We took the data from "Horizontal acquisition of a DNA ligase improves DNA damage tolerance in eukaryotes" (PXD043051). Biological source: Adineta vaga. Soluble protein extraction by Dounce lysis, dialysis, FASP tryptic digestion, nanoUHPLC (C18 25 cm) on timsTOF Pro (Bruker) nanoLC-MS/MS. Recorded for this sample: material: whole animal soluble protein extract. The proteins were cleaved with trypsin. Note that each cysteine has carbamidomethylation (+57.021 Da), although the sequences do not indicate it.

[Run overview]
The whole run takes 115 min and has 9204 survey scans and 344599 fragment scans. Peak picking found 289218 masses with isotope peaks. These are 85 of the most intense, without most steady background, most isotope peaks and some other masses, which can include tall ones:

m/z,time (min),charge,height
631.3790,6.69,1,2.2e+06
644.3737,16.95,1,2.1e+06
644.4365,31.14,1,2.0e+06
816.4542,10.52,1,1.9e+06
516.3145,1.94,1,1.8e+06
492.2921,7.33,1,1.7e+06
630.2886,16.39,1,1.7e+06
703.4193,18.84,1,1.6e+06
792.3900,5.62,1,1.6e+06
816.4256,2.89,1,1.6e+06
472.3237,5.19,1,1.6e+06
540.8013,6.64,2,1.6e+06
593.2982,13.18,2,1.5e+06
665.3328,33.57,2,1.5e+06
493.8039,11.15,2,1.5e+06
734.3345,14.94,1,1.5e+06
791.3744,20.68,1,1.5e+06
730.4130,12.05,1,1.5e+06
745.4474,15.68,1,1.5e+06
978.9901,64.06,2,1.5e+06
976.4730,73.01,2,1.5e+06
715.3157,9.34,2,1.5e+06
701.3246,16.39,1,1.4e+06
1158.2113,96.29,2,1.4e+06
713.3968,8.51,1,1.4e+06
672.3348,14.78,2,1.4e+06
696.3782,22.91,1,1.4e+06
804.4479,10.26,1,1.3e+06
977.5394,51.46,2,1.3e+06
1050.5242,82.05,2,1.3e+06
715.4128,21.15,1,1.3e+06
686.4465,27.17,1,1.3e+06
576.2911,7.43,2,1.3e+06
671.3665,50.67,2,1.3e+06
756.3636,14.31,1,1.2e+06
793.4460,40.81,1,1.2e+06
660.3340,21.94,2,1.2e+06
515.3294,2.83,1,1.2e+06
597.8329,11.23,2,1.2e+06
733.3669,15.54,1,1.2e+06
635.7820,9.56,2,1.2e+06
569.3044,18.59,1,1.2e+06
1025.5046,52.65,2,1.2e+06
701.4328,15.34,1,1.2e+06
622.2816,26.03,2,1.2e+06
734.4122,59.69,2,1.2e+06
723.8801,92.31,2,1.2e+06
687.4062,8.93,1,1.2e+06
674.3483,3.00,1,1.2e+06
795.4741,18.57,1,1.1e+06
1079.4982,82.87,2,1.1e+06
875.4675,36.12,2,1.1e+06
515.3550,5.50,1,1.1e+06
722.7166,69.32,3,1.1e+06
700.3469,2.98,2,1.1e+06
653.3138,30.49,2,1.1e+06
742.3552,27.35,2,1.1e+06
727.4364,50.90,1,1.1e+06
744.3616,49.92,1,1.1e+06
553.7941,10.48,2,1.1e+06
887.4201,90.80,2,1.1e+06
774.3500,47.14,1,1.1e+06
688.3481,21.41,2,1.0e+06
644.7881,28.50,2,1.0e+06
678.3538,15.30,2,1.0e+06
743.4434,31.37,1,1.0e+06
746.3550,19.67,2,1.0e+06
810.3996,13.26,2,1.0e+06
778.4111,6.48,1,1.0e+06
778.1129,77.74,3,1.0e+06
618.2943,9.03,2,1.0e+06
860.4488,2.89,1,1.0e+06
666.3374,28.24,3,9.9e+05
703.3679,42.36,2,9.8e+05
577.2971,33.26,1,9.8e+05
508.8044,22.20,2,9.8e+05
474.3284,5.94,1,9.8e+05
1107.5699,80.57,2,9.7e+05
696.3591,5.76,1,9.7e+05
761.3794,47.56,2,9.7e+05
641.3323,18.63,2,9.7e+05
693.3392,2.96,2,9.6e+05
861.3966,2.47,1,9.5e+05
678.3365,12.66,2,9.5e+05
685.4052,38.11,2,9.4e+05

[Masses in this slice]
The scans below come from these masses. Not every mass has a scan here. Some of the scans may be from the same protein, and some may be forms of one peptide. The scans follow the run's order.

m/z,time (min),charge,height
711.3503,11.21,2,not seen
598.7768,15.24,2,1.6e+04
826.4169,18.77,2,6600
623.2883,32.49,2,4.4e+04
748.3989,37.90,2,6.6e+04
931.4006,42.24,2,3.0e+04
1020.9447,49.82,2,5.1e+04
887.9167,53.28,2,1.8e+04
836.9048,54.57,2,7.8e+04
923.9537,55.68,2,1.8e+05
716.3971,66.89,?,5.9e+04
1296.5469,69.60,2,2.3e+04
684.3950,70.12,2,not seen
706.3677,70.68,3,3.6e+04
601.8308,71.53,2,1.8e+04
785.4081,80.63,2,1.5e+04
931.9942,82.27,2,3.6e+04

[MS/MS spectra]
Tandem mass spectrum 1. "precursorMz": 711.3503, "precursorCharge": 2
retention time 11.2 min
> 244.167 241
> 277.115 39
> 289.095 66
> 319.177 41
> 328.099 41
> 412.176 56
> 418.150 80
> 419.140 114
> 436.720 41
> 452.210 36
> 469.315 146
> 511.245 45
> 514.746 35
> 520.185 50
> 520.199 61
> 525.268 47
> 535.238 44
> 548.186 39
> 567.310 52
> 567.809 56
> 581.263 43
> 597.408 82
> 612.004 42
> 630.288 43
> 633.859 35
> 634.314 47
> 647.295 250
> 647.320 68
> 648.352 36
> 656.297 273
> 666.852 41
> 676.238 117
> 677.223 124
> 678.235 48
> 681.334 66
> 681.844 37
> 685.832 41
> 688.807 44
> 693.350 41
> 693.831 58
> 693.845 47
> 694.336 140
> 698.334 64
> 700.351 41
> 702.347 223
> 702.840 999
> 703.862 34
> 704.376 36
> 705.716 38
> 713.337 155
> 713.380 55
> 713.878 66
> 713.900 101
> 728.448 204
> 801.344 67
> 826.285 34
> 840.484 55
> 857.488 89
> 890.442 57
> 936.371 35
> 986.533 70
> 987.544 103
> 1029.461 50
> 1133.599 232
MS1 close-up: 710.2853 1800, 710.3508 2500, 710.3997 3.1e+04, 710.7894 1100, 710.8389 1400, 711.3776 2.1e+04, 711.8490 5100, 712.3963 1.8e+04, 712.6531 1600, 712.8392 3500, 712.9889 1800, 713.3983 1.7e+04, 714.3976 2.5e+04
Best candidate: QCFEEMKPKPK, probability 0.99
Assigned peaks:
- 244.167: y2
- 277.115: int(FE)
- 289.095: b2
- 418.150: b3-H2O
- 419.140: b3-NH3
- 469.315: y4
- 548.186: b4-NH3
- 567.310: y9^2
- 567.809: y9^2+i
- 581.263: b9-NH3^2
- 597.408: y5
- 647.320: y10^2
- 676.238: b5-H2O
- 677.223: b5-NH3
- 702.347: precursor-H2O^2
- 702.840: precursor-NH3^2
- 728.448: y6
- 857.488: y7
- 936.371: b7-NH3
- 986.533: y8
- 1133.599: y9

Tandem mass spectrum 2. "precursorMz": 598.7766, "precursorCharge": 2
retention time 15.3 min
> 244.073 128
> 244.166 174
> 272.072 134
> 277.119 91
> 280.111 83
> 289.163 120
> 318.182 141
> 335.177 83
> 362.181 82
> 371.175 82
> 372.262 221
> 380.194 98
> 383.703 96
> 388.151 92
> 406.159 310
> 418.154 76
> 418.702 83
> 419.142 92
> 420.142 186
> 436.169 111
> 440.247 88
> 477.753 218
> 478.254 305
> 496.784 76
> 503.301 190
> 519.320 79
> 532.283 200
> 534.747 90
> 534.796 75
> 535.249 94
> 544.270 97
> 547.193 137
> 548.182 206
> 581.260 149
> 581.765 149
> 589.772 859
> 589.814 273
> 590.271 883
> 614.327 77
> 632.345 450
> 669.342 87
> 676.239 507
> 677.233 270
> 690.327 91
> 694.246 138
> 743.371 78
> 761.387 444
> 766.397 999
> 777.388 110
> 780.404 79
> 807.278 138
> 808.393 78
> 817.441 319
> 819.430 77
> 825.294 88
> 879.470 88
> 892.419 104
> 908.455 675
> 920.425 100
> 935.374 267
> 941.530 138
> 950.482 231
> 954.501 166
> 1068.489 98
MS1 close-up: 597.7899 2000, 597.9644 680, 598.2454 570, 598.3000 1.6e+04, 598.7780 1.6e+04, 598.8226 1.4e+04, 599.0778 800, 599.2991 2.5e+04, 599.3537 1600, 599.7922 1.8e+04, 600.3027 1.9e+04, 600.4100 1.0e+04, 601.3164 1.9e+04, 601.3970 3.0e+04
Against scan 1, the neutral mass is about 225.15 Da lighter. Recurring here: scan 1's y2. Moved by the same mass: that scan's y5 to 372.262 (y3 here), y6 to 503.301 (y4 here), y7 to 632.345 (y5 here), y8 to 761.387 (y6 here), y9 to 908.455 (y7 here).
Best candidate: QCFEEMKPK, probability 0.99
Assigned peaks:
- 244.166: y2
- 272.072: b2-NH3
- 277.119: int(FE)
- 372.262: y3
- 388.151: int(FEE-H2O)
- 406.159: int(FEE)
- 418.154: b3-H2O
- 419.142: b3-NH3
- 436.169: b3
- 503.301: y4
- 534.747: y8^2
- 535.249: y8^2+i
- 547.193: b4-H2O
- 548.182: b4-NH3
- 589.772: precursor-H2O^2
- 590.271: precursor-NH3^2
- 614.327: y5-H2O
- 632.345: y5
- 676.239: b5-H2O
- 677.233: b5-NH3
- 694.246: b5
- 743.371: y6-H2O
- 761.387: y6
- 807.278: b6-H2O
- 825.294: b6
- 908.455: y7
- 935.374: b7-H2O
- 1068.489: y8

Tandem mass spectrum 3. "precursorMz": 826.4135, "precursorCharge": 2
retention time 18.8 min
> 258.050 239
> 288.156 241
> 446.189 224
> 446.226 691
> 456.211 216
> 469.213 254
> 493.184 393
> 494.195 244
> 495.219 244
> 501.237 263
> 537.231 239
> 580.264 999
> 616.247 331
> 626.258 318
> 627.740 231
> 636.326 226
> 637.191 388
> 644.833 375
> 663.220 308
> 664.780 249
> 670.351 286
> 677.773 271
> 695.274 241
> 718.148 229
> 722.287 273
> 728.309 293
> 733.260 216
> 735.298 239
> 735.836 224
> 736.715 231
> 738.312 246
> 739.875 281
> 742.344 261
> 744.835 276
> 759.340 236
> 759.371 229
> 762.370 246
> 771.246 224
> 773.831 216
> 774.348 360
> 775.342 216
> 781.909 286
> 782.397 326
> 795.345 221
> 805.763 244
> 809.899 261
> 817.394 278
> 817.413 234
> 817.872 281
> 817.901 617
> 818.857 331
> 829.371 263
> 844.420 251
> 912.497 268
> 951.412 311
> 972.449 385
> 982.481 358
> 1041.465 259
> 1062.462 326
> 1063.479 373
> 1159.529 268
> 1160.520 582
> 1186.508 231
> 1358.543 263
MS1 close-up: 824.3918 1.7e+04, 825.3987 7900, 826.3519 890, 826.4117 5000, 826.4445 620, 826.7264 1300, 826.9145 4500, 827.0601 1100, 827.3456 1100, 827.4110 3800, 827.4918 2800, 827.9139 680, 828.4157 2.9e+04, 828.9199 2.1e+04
Best candidate: none found

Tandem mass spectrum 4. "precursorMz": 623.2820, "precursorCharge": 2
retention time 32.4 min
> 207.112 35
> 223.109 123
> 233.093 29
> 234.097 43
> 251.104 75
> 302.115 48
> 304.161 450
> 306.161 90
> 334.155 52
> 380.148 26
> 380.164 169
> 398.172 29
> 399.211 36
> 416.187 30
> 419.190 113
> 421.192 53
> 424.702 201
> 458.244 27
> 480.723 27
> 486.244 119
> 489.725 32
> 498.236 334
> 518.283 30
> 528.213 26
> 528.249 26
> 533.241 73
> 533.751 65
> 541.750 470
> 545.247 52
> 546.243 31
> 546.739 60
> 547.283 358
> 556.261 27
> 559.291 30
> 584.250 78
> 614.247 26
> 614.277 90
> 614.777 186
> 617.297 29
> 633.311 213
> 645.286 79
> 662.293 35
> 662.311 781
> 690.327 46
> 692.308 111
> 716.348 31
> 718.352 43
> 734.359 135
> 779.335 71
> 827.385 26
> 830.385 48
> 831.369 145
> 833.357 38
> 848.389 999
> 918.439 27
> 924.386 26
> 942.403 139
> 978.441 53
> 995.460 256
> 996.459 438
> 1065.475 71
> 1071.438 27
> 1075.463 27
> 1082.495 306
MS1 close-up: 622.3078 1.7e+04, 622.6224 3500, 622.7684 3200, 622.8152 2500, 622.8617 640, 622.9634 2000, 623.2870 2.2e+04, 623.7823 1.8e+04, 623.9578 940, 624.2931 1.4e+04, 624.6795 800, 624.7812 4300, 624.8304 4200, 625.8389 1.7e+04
Best candidate: YSFWDKDER, probability 0.99
Assigned peaks:
- 223.109: a2
- 233.093: b2-H2O
- 251.104: b2
- 302.115: int(WD)
- 304.161: y2
- 306.161: int(FW-CO)
- 334.155: int(FW)
- 380.164: b3-H2O
- 398.172: b3
- 416.187: y6-NH3^2
- 419.190: y3
- 424.702: y6^2
- 489.725: y7-NH3^2
- 498.236: y7^2
- 533.241: y8-NH3^2
- 541.750: y8^2
- 547.283: y4
- 556.261: a4
- 584.250: b4
- 614.277: precursor-H2O^2
- 614.777: precursor-NH3^2
- 645.286: y5-NH3
- 662.311: y5
- 827.385: b6
- 830.385: y6-H2O
- 831.369: y6-NH3
- 848.389: y6
- 924.386: b7-H2O
- 942.403: b7
- 978.441: y7-NH3
- 995.460: y7
- 1065.475: y8-NH3
- 1071.438: b8
- 1082.495: y8

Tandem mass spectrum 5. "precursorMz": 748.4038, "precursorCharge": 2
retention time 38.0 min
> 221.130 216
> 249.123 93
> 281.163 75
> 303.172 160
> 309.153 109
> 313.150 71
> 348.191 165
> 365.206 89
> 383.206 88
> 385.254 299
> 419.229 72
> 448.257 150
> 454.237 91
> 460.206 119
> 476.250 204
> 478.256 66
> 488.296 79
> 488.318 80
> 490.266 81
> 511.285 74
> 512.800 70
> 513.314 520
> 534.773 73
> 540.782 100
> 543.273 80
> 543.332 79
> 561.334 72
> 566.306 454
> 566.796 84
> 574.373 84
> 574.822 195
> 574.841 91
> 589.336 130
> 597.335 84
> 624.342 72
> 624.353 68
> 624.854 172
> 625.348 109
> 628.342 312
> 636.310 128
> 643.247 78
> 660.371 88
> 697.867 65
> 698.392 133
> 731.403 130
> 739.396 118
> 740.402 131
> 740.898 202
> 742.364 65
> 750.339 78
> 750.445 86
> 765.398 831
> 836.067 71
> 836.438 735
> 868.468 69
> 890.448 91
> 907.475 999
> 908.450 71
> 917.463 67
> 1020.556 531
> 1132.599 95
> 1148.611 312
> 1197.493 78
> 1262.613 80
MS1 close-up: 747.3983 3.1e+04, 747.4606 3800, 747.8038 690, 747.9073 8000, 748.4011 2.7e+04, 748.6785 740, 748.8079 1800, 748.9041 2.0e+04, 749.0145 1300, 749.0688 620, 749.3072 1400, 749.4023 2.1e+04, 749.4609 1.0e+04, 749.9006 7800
Best candidate: TFVQIAAHDQPIR, probability 0.99
Assigned peaks:
- 221.130: a2
- 249.123: b2
- 348.191: b3
- 383.206: y6^2
- 385.254: y3
- 448.257: a4
- 454.237: y8^2
- 476.250: b4
- 513.314: y4
- 589.336: b5
- 624.342: y11^2
- 628.342: y5
- 660.371: b6
- 731.403: b7
- 739.396: precursor-H2O^2
- 765.398: y6
- 836.438: y7
- 868.468: b8
- 890.448: y8-NH3
- 907.475: y8
- 1020.556: y9
- 1148.611: y10

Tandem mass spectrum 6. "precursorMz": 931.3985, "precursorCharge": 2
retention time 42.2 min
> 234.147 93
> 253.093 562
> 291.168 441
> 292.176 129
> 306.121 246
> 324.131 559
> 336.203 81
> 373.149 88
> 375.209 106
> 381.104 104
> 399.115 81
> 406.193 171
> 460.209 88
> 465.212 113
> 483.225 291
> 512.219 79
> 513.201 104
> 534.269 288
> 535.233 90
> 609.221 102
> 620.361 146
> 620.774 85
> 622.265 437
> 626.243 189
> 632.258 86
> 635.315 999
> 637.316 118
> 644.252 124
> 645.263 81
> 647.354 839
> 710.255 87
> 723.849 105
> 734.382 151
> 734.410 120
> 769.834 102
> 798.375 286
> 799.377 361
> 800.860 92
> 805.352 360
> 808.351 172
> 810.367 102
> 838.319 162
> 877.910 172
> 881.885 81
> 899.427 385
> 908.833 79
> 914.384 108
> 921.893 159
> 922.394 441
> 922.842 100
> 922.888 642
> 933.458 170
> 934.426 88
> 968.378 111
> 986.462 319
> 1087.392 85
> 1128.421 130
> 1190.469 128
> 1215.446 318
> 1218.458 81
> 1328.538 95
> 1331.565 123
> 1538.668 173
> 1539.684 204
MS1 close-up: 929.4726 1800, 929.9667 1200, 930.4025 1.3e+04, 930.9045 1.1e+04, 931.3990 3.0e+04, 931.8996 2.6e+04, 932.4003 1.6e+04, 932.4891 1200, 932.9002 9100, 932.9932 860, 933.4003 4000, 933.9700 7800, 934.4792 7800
Best candidate: HDAPILSCCWSEDGSK, probability 0.99
Assigned peaks:
- 234.147: y2
- 253.093: b2
- 291.168: y3
- 306.121: b3-H2O
- 324.131: b3
- 406.193: y4
- 534.269: b5
- 535.233: y5
- 620.774: b10^2
- 622.265: y6
- 647.354: b6
- 734.382: b7
- 769.834: y13^2
- 805.352: y14^2
- 808.351: y7
- 922.394: precursor-H2O^2
- 922.888: precursor-NH3^2
- 968.378: y8
- 1128.421: y9
- 1215.446: y10
- 1328.538: y11
- 1538.668: y13
- 1539.684: y13+i

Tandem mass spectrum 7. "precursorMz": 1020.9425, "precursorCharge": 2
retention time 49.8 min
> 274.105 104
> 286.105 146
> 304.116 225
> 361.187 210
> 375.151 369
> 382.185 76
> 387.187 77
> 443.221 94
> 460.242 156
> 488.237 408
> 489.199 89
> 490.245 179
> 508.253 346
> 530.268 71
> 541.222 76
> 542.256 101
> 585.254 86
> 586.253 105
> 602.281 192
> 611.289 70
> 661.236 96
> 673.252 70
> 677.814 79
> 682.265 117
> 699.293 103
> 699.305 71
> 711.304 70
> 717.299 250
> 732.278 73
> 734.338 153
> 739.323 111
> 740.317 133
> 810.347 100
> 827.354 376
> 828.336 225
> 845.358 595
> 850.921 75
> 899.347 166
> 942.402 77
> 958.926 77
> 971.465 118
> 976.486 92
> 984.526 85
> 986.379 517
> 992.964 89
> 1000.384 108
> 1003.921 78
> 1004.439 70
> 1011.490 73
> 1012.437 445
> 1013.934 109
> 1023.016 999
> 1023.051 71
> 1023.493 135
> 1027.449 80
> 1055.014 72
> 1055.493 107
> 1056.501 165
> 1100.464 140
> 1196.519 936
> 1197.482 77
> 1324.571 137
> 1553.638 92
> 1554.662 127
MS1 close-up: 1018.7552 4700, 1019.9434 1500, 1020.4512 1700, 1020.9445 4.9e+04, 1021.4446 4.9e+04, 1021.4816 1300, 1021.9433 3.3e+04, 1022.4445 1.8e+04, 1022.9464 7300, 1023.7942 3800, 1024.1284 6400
Best candidate: TSDAVNDQPITCCAFDAR, probability 0.90
Assigned peaks:
- 274.105: int(SDA)
- 286.105: b3-H2O
- 304.116: b3
- 361.187: y3
- 375.151: b4
- 490.245: y4-H2O
- 508.253: y4
- 739.323: y6
- 899.347: y7
- 1000.384: y8
- 1012.437: precursor-NH3^2
- 1023.493: b10-H2O

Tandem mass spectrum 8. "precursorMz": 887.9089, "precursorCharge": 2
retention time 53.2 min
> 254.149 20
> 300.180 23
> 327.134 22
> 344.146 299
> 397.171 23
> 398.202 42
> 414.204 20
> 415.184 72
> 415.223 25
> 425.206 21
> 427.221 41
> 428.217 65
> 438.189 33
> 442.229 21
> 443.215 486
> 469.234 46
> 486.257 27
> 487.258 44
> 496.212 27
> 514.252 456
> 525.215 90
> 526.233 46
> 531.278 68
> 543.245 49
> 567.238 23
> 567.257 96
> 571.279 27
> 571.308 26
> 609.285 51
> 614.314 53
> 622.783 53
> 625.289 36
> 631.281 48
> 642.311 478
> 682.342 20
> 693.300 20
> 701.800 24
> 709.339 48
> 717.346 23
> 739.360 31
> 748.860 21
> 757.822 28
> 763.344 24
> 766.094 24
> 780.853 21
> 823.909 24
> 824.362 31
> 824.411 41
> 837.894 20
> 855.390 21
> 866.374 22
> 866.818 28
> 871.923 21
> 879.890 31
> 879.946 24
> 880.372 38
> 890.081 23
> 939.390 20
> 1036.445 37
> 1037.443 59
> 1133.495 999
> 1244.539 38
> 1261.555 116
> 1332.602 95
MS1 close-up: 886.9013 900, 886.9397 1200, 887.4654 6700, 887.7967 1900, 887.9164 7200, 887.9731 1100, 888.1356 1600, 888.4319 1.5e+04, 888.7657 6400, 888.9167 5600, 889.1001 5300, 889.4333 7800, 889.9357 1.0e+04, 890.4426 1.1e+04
Best candidate: DVEVAQPPDDAISCMK, probability 0.99
Assigned peaks:
- 344.146: b3
- 415.184: int(DDAI)
- 415.223: a4
- 425.206: b4-H2O
- 428.217: int(EVAQ)
- 438.189: y3
- 443.215: b4
- 486.257: a5
- 514.252: b5
- 525.215: y4
- 567.257: y10^2
- 609.285: int(PPDDAI)
- 614.314: a6
- 625.289: b6-NH3
- 631.281: y11^2
- 642.311: b6
- 709.339: y6
- 739.360: b7
- 780.853: y14^2
- 824.362: y7
- 939.390: y8
- 1036.445: y9
- 1133.495: y10
- 1244.539: y11-NH3
- 1261.555: y11
- 1332.602: y12

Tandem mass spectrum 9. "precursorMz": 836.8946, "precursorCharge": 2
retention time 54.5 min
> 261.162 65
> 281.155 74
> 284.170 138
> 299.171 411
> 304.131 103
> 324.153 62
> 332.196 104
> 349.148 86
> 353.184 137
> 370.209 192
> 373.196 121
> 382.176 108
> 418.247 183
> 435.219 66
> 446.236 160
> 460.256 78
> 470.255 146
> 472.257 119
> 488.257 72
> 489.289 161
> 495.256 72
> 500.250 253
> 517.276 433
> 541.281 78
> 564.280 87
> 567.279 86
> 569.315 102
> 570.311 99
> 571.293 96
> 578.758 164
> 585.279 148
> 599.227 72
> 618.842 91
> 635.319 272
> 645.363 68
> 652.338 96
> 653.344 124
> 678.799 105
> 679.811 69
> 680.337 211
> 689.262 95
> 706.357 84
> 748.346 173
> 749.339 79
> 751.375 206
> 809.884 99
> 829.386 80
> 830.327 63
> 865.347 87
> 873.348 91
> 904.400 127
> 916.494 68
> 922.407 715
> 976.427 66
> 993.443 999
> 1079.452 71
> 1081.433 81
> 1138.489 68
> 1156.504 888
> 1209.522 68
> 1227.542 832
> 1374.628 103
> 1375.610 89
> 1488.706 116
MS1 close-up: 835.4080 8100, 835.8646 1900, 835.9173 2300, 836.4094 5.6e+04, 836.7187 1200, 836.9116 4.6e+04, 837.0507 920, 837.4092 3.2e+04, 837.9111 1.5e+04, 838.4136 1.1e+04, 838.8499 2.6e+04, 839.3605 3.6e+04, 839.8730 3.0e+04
Best candidate: GQLFAYASSYDWHK, probability 0.99
Assigned peaks:
- 261.162: int(LF)
- 284.170: y2
- 299.171: b3
- 332.196: int(LFA)
- 382.176: int(FAY)
- 418.247: a4
- 446.236: b4
- 460.256: int(QLFA)
- 470.255: y3
- 500.250: b5-NH3
- 517.276: b5
- 578.758: y9^2
- 585.279: y4
- 678.799: y11-H2O^2
- 680.337: b6
- 748.346: y5
- 751.375: b7
- 904.400: y7-H2O
- 922.407: y7
- 976.427: y8-NH3
- 993.443: y8
- 1138.489: y9-H2O
- 1156.504: y9
- 1209.522: y10-H2O
- 1227.542: y10
- 1374.628: y11

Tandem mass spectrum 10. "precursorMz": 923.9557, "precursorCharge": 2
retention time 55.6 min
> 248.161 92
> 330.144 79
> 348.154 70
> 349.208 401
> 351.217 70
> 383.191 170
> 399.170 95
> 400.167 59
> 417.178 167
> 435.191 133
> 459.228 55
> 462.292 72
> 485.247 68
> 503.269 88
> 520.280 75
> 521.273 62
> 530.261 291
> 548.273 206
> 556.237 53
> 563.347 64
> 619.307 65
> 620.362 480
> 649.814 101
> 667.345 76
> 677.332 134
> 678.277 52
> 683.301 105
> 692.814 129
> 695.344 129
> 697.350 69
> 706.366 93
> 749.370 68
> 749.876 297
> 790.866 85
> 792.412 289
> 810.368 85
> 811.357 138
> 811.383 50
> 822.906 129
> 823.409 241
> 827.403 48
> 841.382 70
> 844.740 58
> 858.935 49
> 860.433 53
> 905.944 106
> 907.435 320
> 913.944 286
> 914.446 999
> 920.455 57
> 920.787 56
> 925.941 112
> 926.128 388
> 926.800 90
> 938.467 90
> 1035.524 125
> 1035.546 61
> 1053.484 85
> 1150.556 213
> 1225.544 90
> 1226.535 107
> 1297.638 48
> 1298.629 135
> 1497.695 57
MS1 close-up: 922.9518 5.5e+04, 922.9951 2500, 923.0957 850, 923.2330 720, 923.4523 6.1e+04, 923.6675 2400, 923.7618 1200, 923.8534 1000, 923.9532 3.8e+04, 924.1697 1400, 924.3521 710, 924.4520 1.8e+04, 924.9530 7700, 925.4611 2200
Best candidate: unknown
Some peaks fit a peptide that may have been co-isolated: EAFSLFDKDGDGTITTK, 2+, precursor 922.95. Ions: y2 248.161, b3 348.154, y3 349.208, b4 435.191, y4 462.292, b5 548.273, y6 620.362, b6 695.344, y8 792.412, b7 810.368, y9 907.435, b8 938.467, b9 1053.484, y11 1150.556, b11 1225.544

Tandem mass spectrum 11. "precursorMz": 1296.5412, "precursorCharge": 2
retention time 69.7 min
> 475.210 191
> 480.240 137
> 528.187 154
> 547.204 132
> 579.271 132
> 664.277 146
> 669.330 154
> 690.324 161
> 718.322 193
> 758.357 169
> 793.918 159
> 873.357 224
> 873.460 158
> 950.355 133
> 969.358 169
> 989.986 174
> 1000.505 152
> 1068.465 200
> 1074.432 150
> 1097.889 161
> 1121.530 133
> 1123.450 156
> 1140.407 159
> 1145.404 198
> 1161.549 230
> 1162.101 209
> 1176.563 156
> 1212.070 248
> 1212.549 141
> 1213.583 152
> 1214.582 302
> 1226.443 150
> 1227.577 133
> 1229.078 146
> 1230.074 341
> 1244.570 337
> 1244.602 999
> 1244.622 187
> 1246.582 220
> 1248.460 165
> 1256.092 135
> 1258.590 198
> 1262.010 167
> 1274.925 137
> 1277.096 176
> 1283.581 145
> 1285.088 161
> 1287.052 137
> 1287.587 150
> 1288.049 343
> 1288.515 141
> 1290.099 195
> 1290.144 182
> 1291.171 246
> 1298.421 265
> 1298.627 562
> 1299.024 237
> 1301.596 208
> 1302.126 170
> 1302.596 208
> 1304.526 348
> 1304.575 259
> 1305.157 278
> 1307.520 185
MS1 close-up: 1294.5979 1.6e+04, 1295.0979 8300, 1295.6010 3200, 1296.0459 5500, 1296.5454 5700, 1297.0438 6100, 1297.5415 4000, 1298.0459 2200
Best candidate: unassigned

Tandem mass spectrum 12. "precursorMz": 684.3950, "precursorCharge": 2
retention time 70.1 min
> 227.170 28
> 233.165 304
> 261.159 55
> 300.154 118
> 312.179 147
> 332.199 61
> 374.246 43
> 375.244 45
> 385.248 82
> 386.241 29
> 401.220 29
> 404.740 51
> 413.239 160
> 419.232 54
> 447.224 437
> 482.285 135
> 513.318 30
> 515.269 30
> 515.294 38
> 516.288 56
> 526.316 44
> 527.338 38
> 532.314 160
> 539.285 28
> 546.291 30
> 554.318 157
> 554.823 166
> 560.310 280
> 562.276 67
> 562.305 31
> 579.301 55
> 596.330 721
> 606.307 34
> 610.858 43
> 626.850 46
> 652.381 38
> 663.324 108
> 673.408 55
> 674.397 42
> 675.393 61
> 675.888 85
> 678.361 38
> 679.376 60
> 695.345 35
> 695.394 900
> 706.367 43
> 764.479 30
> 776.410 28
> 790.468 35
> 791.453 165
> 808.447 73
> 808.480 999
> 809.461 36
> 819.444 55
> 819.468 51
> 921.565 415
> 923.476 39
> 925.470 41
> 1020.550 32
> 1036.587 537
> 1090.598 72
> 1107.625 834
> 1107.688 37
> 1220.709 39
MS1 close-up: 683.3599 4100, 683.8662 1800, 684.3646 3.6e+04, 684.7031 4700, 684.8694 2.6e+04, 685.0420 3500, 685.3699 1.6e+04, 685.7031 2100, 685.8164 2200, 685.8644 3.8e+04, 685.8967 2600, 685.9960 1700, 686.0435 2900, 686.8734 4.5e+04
Best candidate: FIADIVINGLHR, probability 0.45; FIADIIVNGLHR, probability 0.25
Assigned peaks, taking the likeliest candidate:
- 233.165: a2
- 261.159: b2
- 300.154: int(IAD)
- 312.179: y2
- 332.199: b3
- 404.740: y7^2
- 413.239: int(IADI)
- 419.232: a4
- 447.224: b4
- 482.285: y4
- 532.314: a5
- 554.318: y10^2
- 554.823: y10^2+i
- 560.310: b5
- 579.301: y5-NH3
- 596.330: y5
- 610.858: y11^2
- 675.393: precursor-H2O^2
- 675.888: precursor-NH3^2
- 791.453: y7-NH3
- 808.480: y7
- 921.565: y8
- 1036.587: y9
- 1090.598: y10-NH3
- 1107.625: y10
- 1220.709: y11

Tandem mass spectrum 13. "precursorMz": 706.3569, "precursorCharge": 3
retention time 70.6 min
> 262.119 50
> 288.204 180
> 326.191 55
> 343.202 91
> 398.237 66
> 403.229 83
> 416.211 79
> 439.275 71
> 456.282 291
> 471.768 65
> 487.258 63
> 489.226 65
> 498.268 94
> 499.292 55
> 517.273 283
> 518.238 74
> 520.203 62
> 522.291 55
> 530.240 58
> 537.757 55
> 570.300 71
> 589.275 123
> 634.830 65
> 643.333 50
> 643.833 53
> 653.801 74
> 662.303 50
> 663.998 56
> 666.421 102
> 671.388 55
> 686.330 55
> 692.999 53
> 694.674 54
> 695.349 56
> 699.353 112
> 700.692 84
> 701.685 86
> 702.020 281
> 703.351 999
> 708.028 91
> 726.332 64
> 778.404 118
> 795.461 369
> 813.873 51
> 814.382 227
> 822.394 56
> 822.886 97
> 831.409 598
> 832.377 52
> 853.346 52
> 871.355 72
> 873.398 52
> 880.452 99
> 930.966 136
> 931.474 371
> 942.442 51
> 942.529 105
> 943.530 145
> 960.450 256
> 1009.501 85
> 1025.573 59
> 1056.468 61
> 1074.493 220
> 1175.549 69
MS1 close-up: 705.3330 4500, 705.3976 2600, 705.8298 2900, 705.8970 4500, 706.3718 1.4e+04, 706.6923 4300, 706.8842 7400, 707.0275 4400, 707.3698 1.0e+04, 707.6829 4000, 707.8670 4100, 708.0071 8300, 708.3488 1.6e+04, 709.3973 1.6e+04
Best candidate: not identified

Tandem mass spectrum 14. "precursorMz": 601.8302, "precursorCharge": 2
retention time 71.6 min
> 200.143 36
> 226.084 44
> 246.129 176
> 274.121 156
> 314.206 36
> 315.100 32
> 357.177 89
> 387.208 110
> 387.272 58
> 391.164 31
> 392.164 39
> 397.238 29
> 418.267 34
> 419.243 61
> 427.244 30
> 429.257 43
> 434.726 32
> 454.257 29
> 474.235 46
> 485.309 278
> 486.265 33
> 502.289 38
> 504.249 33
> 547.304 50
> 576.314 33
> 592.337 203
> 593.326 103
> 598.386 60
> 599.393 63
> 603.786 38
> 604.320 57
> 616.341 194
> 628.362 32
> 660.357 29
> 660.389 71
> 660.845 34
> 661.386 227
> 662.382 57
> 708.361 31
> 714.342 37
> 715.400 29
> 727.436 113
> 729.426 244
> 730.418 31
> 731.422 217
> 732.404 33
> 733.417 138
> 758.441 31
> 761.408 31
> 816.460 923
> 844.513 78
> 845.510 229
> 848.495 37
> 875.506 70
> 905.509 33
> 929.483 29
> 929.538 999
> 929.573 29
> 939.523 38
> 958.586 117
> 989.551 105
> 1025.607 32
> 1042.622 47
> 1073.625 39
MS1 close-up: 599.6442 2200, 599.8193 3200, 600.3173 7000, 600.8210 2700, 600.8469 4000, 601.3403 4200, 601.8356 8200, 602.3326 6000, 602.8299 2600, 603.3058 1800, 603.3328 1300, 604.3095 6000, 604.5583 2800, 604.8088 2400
Best candidate: CLLSLNDLVR, probability 0.99
Assigned peaks:
- 246.129: a2
- 274.121: b2
- 314.206: int(LLS)
- 387.208: b3
- 387.272: y3
- 474.235: b4
- 502.289: y4
- 593.326: precursor-NH3^2
- 616.341: y5
- 729.426: y6
- 816.460: y7
- 929.483: b8
- 929.538: y8
- 1025.607: y9-NH3
- 1042.622: y9

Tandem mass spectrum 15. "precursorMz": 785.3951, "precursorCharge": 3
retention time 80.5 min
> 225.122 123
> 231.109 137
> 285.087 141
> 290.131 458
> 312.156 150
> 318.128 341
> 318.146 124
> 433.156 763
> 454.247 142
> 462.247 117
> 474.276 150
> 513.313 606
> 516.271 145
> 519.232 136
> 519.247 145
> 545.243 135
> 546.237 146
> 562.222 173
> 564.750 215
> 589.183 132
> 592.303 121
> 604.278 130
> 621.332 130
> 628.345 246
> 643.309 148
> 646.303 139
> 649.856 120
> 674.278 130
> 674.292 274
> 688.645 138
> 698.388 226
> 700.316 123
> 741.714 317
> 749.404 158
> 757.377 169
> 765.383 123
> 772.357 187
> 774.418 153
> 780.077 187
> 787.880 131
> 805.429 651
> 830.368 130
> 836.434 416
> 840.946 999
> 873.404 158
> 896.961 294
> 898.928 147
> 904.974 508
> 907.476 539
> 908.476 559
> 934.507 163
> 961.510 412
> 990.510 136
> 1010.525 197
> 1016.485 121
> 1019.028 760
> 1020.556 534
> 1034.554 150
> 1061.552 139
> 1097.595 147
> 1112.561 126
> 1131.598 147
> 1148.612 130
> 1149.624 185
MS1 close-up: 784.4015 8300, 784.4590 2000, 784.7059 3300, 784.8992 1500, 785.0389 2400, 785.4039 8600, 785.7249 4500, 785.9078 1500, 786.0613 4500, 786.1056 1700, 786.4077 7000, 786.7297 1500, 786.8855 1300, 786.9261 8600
Compared with scan 5, the neutral mass is about 858.37 Da heavier. Shared peaks include that scan's y4, y5, y7, y8, y8^2, y9 and y10.
Best candidate: MWDLQANTFVQIAAHDQPIR, probability 0.99
Assigned peaks:
- 290.131: a2
- 318.128: b2
- 433.156: b3
- 454.247: y8^2
- 513.313: y4
- 546.237: b4
- 628.345: y5
- 646.303: a5
- 674.292: b5
- 741.714: y19^3
- 805.429: y14^2
- 836.434: y7
- 840.946: y15^2
- 904.974: y16^2
- 907.476: y8
- 908.476: y8+i
- 961.510: y17^2
- 1010.525: y18-NH3^2
- 1019.028: y18^2
- 1020.556: y9
- 1131.598: y10-NH3
- 1148.612: y10
- 1149.624: y10+i

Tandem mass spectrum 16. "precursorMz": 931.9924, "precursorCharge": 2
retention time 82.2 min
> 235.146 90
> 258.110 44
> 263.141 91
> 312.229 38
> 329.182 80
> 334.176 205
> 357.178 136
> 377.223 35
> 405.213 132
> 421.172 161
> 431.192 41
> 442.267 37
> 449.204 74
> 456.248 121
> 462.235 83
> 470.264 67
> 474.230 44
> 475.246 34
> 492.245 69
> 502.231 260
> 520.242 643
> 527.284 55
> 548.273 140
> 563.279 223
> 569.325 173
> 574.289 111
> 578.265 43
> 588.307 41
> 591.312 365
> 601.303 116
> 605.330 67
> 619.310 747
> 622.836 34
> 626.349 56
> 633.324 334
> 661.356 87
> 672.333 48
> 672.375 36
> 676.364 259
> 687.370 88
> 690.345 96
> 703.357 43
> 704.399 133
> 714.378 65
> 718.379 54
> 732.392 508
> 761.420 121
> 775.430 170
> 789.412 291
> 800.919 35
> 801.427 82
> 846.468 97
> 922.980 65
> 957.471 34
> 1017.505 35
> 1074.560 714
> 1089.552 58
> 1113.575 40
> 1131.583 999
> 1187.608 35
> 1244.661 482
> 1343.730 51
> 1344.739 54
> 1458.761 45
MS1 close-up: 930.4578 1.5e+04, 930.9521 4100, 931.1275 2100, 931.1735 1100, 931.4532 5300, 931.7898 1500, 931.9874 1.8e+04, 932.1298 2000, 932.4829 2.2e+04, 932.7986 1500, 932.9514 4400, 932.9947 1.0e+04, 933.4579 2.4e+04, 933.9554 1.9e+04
Best candidate: VYAADVLGPMAVITTADR, probability 0.99
Assigned peaks:
- 235.146: a2
- 258.110: int(AAD)
- 263.141: b2
- 334.176: b3
- 357.178: int(AADV)
- 405.213: b4
- 421.172: int(YAAD)
- 462.235: y4
- 492.245: a5
- 502.231: b5-H2O
- 520.242: b5
- 563.279: y5
- 591.312: a6
- 601.303: b6-H2O
- 619.310: b6
- 622.836: y12^2
- 672.375: y13^2
- 676.364: y6
- 704.399: a7
- 714.378: b7-H2O
- 732.392: b7
- 761.420: a8
- 775.430: y7
- 789.412: b8
- 800.919: y16^2
- 846.468: y8
- 922.980: precursor-H2O^2
- 1017.505: b10
- 1074.560: y10
- 1113.575: y11-H2O
- 1131.583: y11
- 1187.608: b12
- 1244.661: y12
- 1343.730: y13
- 1344.739: y13+i
- 1458.761: y14

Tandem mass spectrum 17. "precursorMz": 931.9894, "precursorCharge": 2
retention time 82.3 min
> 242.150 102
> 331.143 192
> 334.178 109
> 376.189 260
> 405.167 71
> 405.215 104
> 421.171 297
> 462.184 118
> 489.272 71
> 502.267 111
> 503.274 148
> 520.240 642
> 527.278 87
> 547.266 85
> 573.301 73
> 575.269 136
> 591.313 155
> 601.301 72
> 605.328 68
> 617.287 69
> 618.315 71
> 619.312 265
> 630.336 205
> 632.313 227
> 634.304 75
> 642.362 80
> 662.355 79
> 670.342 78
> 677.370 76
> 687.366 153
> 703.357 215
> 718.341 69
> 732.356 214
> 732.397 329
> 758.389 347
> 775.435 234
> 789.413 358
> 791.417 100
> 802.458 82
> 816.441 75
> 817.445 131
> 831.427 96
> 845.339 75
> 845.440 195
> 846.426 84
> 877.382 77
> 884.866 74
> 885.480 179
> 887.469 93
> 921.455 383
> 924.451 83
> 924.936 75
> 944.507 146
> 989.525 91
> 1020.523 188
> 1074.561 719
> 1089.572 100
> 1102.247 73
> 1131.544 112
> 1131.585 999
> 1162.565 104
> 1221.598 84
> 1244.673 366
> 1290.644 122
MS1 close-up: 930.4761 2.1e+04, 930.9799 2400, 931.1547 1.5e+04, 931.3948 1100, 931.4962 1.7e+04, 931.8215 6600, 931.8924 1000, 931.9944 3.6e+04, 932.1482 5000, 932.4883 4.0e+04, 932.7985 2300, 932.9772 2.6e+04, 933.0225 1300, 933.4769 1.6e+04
Same precursor as scan 16 and at about the same time. The peaks in common include scan 16's b5, b6, b7, b8, y7, y10, y11 and y12.
Best candidate: VYAADVLGPMAVITTADR, probability 0.90
Assigned peaks:
- 334.178: b3
- 405.215: b4
- 421.171: int(YAAD)
- 520.240: b5
- 591.313: a6
- 601.301: b6-H2O
- 619.312: b6
- 732.397: b7
- 775.435: y7
- 789.413: b8
- 1074.561: y10
- 1131.585: y11
- 1244.673: y12
Likely interfering peptide: DLFIENLVYQQAQQR, 2+, precursor 932.99. Ions: b3 376.189, b4 489.272, b5 618.315, y5 630.336, b6 732.356, y6 758.389, b7 845.440, y7 921.455, b8 944.507, y8 1020.523

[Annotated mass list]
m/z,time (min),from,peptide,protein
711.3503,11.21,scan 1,QCFEEMKPKPK,mRNA export factor (A0A815QFD1)
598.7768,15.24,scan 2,QCFEEMKPK,mRNA export factor (A0A815QFD1)
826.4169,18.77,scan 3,no label,-
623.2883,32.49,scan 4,YSFWDKDER,mRNA export factor (A0A815QFD1)
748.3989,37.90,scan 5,TFVQIAAHDQPIR,mRNA export factor (A0A815QFD1)
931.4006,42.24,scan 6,HDAPILSCCWSEDGSK,mRNA export factor (A0A815QFD1)
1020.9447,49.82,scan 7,TSDAVNDQPITCCAFDAR,a variant or close relative of mRNA export factor (A0A815QFD1)
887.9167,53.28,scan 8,DVEVAQPPDDAISCMK,mRNA export factor (A0A815QFD1)
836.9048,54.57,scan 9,GQLFAYASSYDWHK,mRNA export factor (A0A815QFD1)
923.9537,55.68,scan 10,no label,-
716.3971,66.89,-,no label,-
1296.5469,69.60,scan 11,no label,-
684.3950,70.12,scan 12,FIADIVINGLHR (only a guess),-
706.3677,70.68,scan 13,no label,-
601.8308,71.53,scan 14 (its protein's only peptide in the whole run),CLLSLNDLVR,Histidine ammonia-lyase (A0A814W319) (rests on one peptide)
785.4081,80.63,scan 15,MWDLQANTFVQIAAHDQPIR,mRNA export factor (A0A815QFD1)
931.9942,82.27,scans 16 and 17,VYAADVLGPMAVITTADR,mRNA export factor (A0A815QFD1)

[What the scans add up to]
- Scans 1, 2, 4, 5, 6, 7, 8, 9, 15, 16 and 17: 10 peptides of mRNA export factor (QVE165_LOCUS41007, A0A815QFD1, Adineta steineri) or of its close relatives.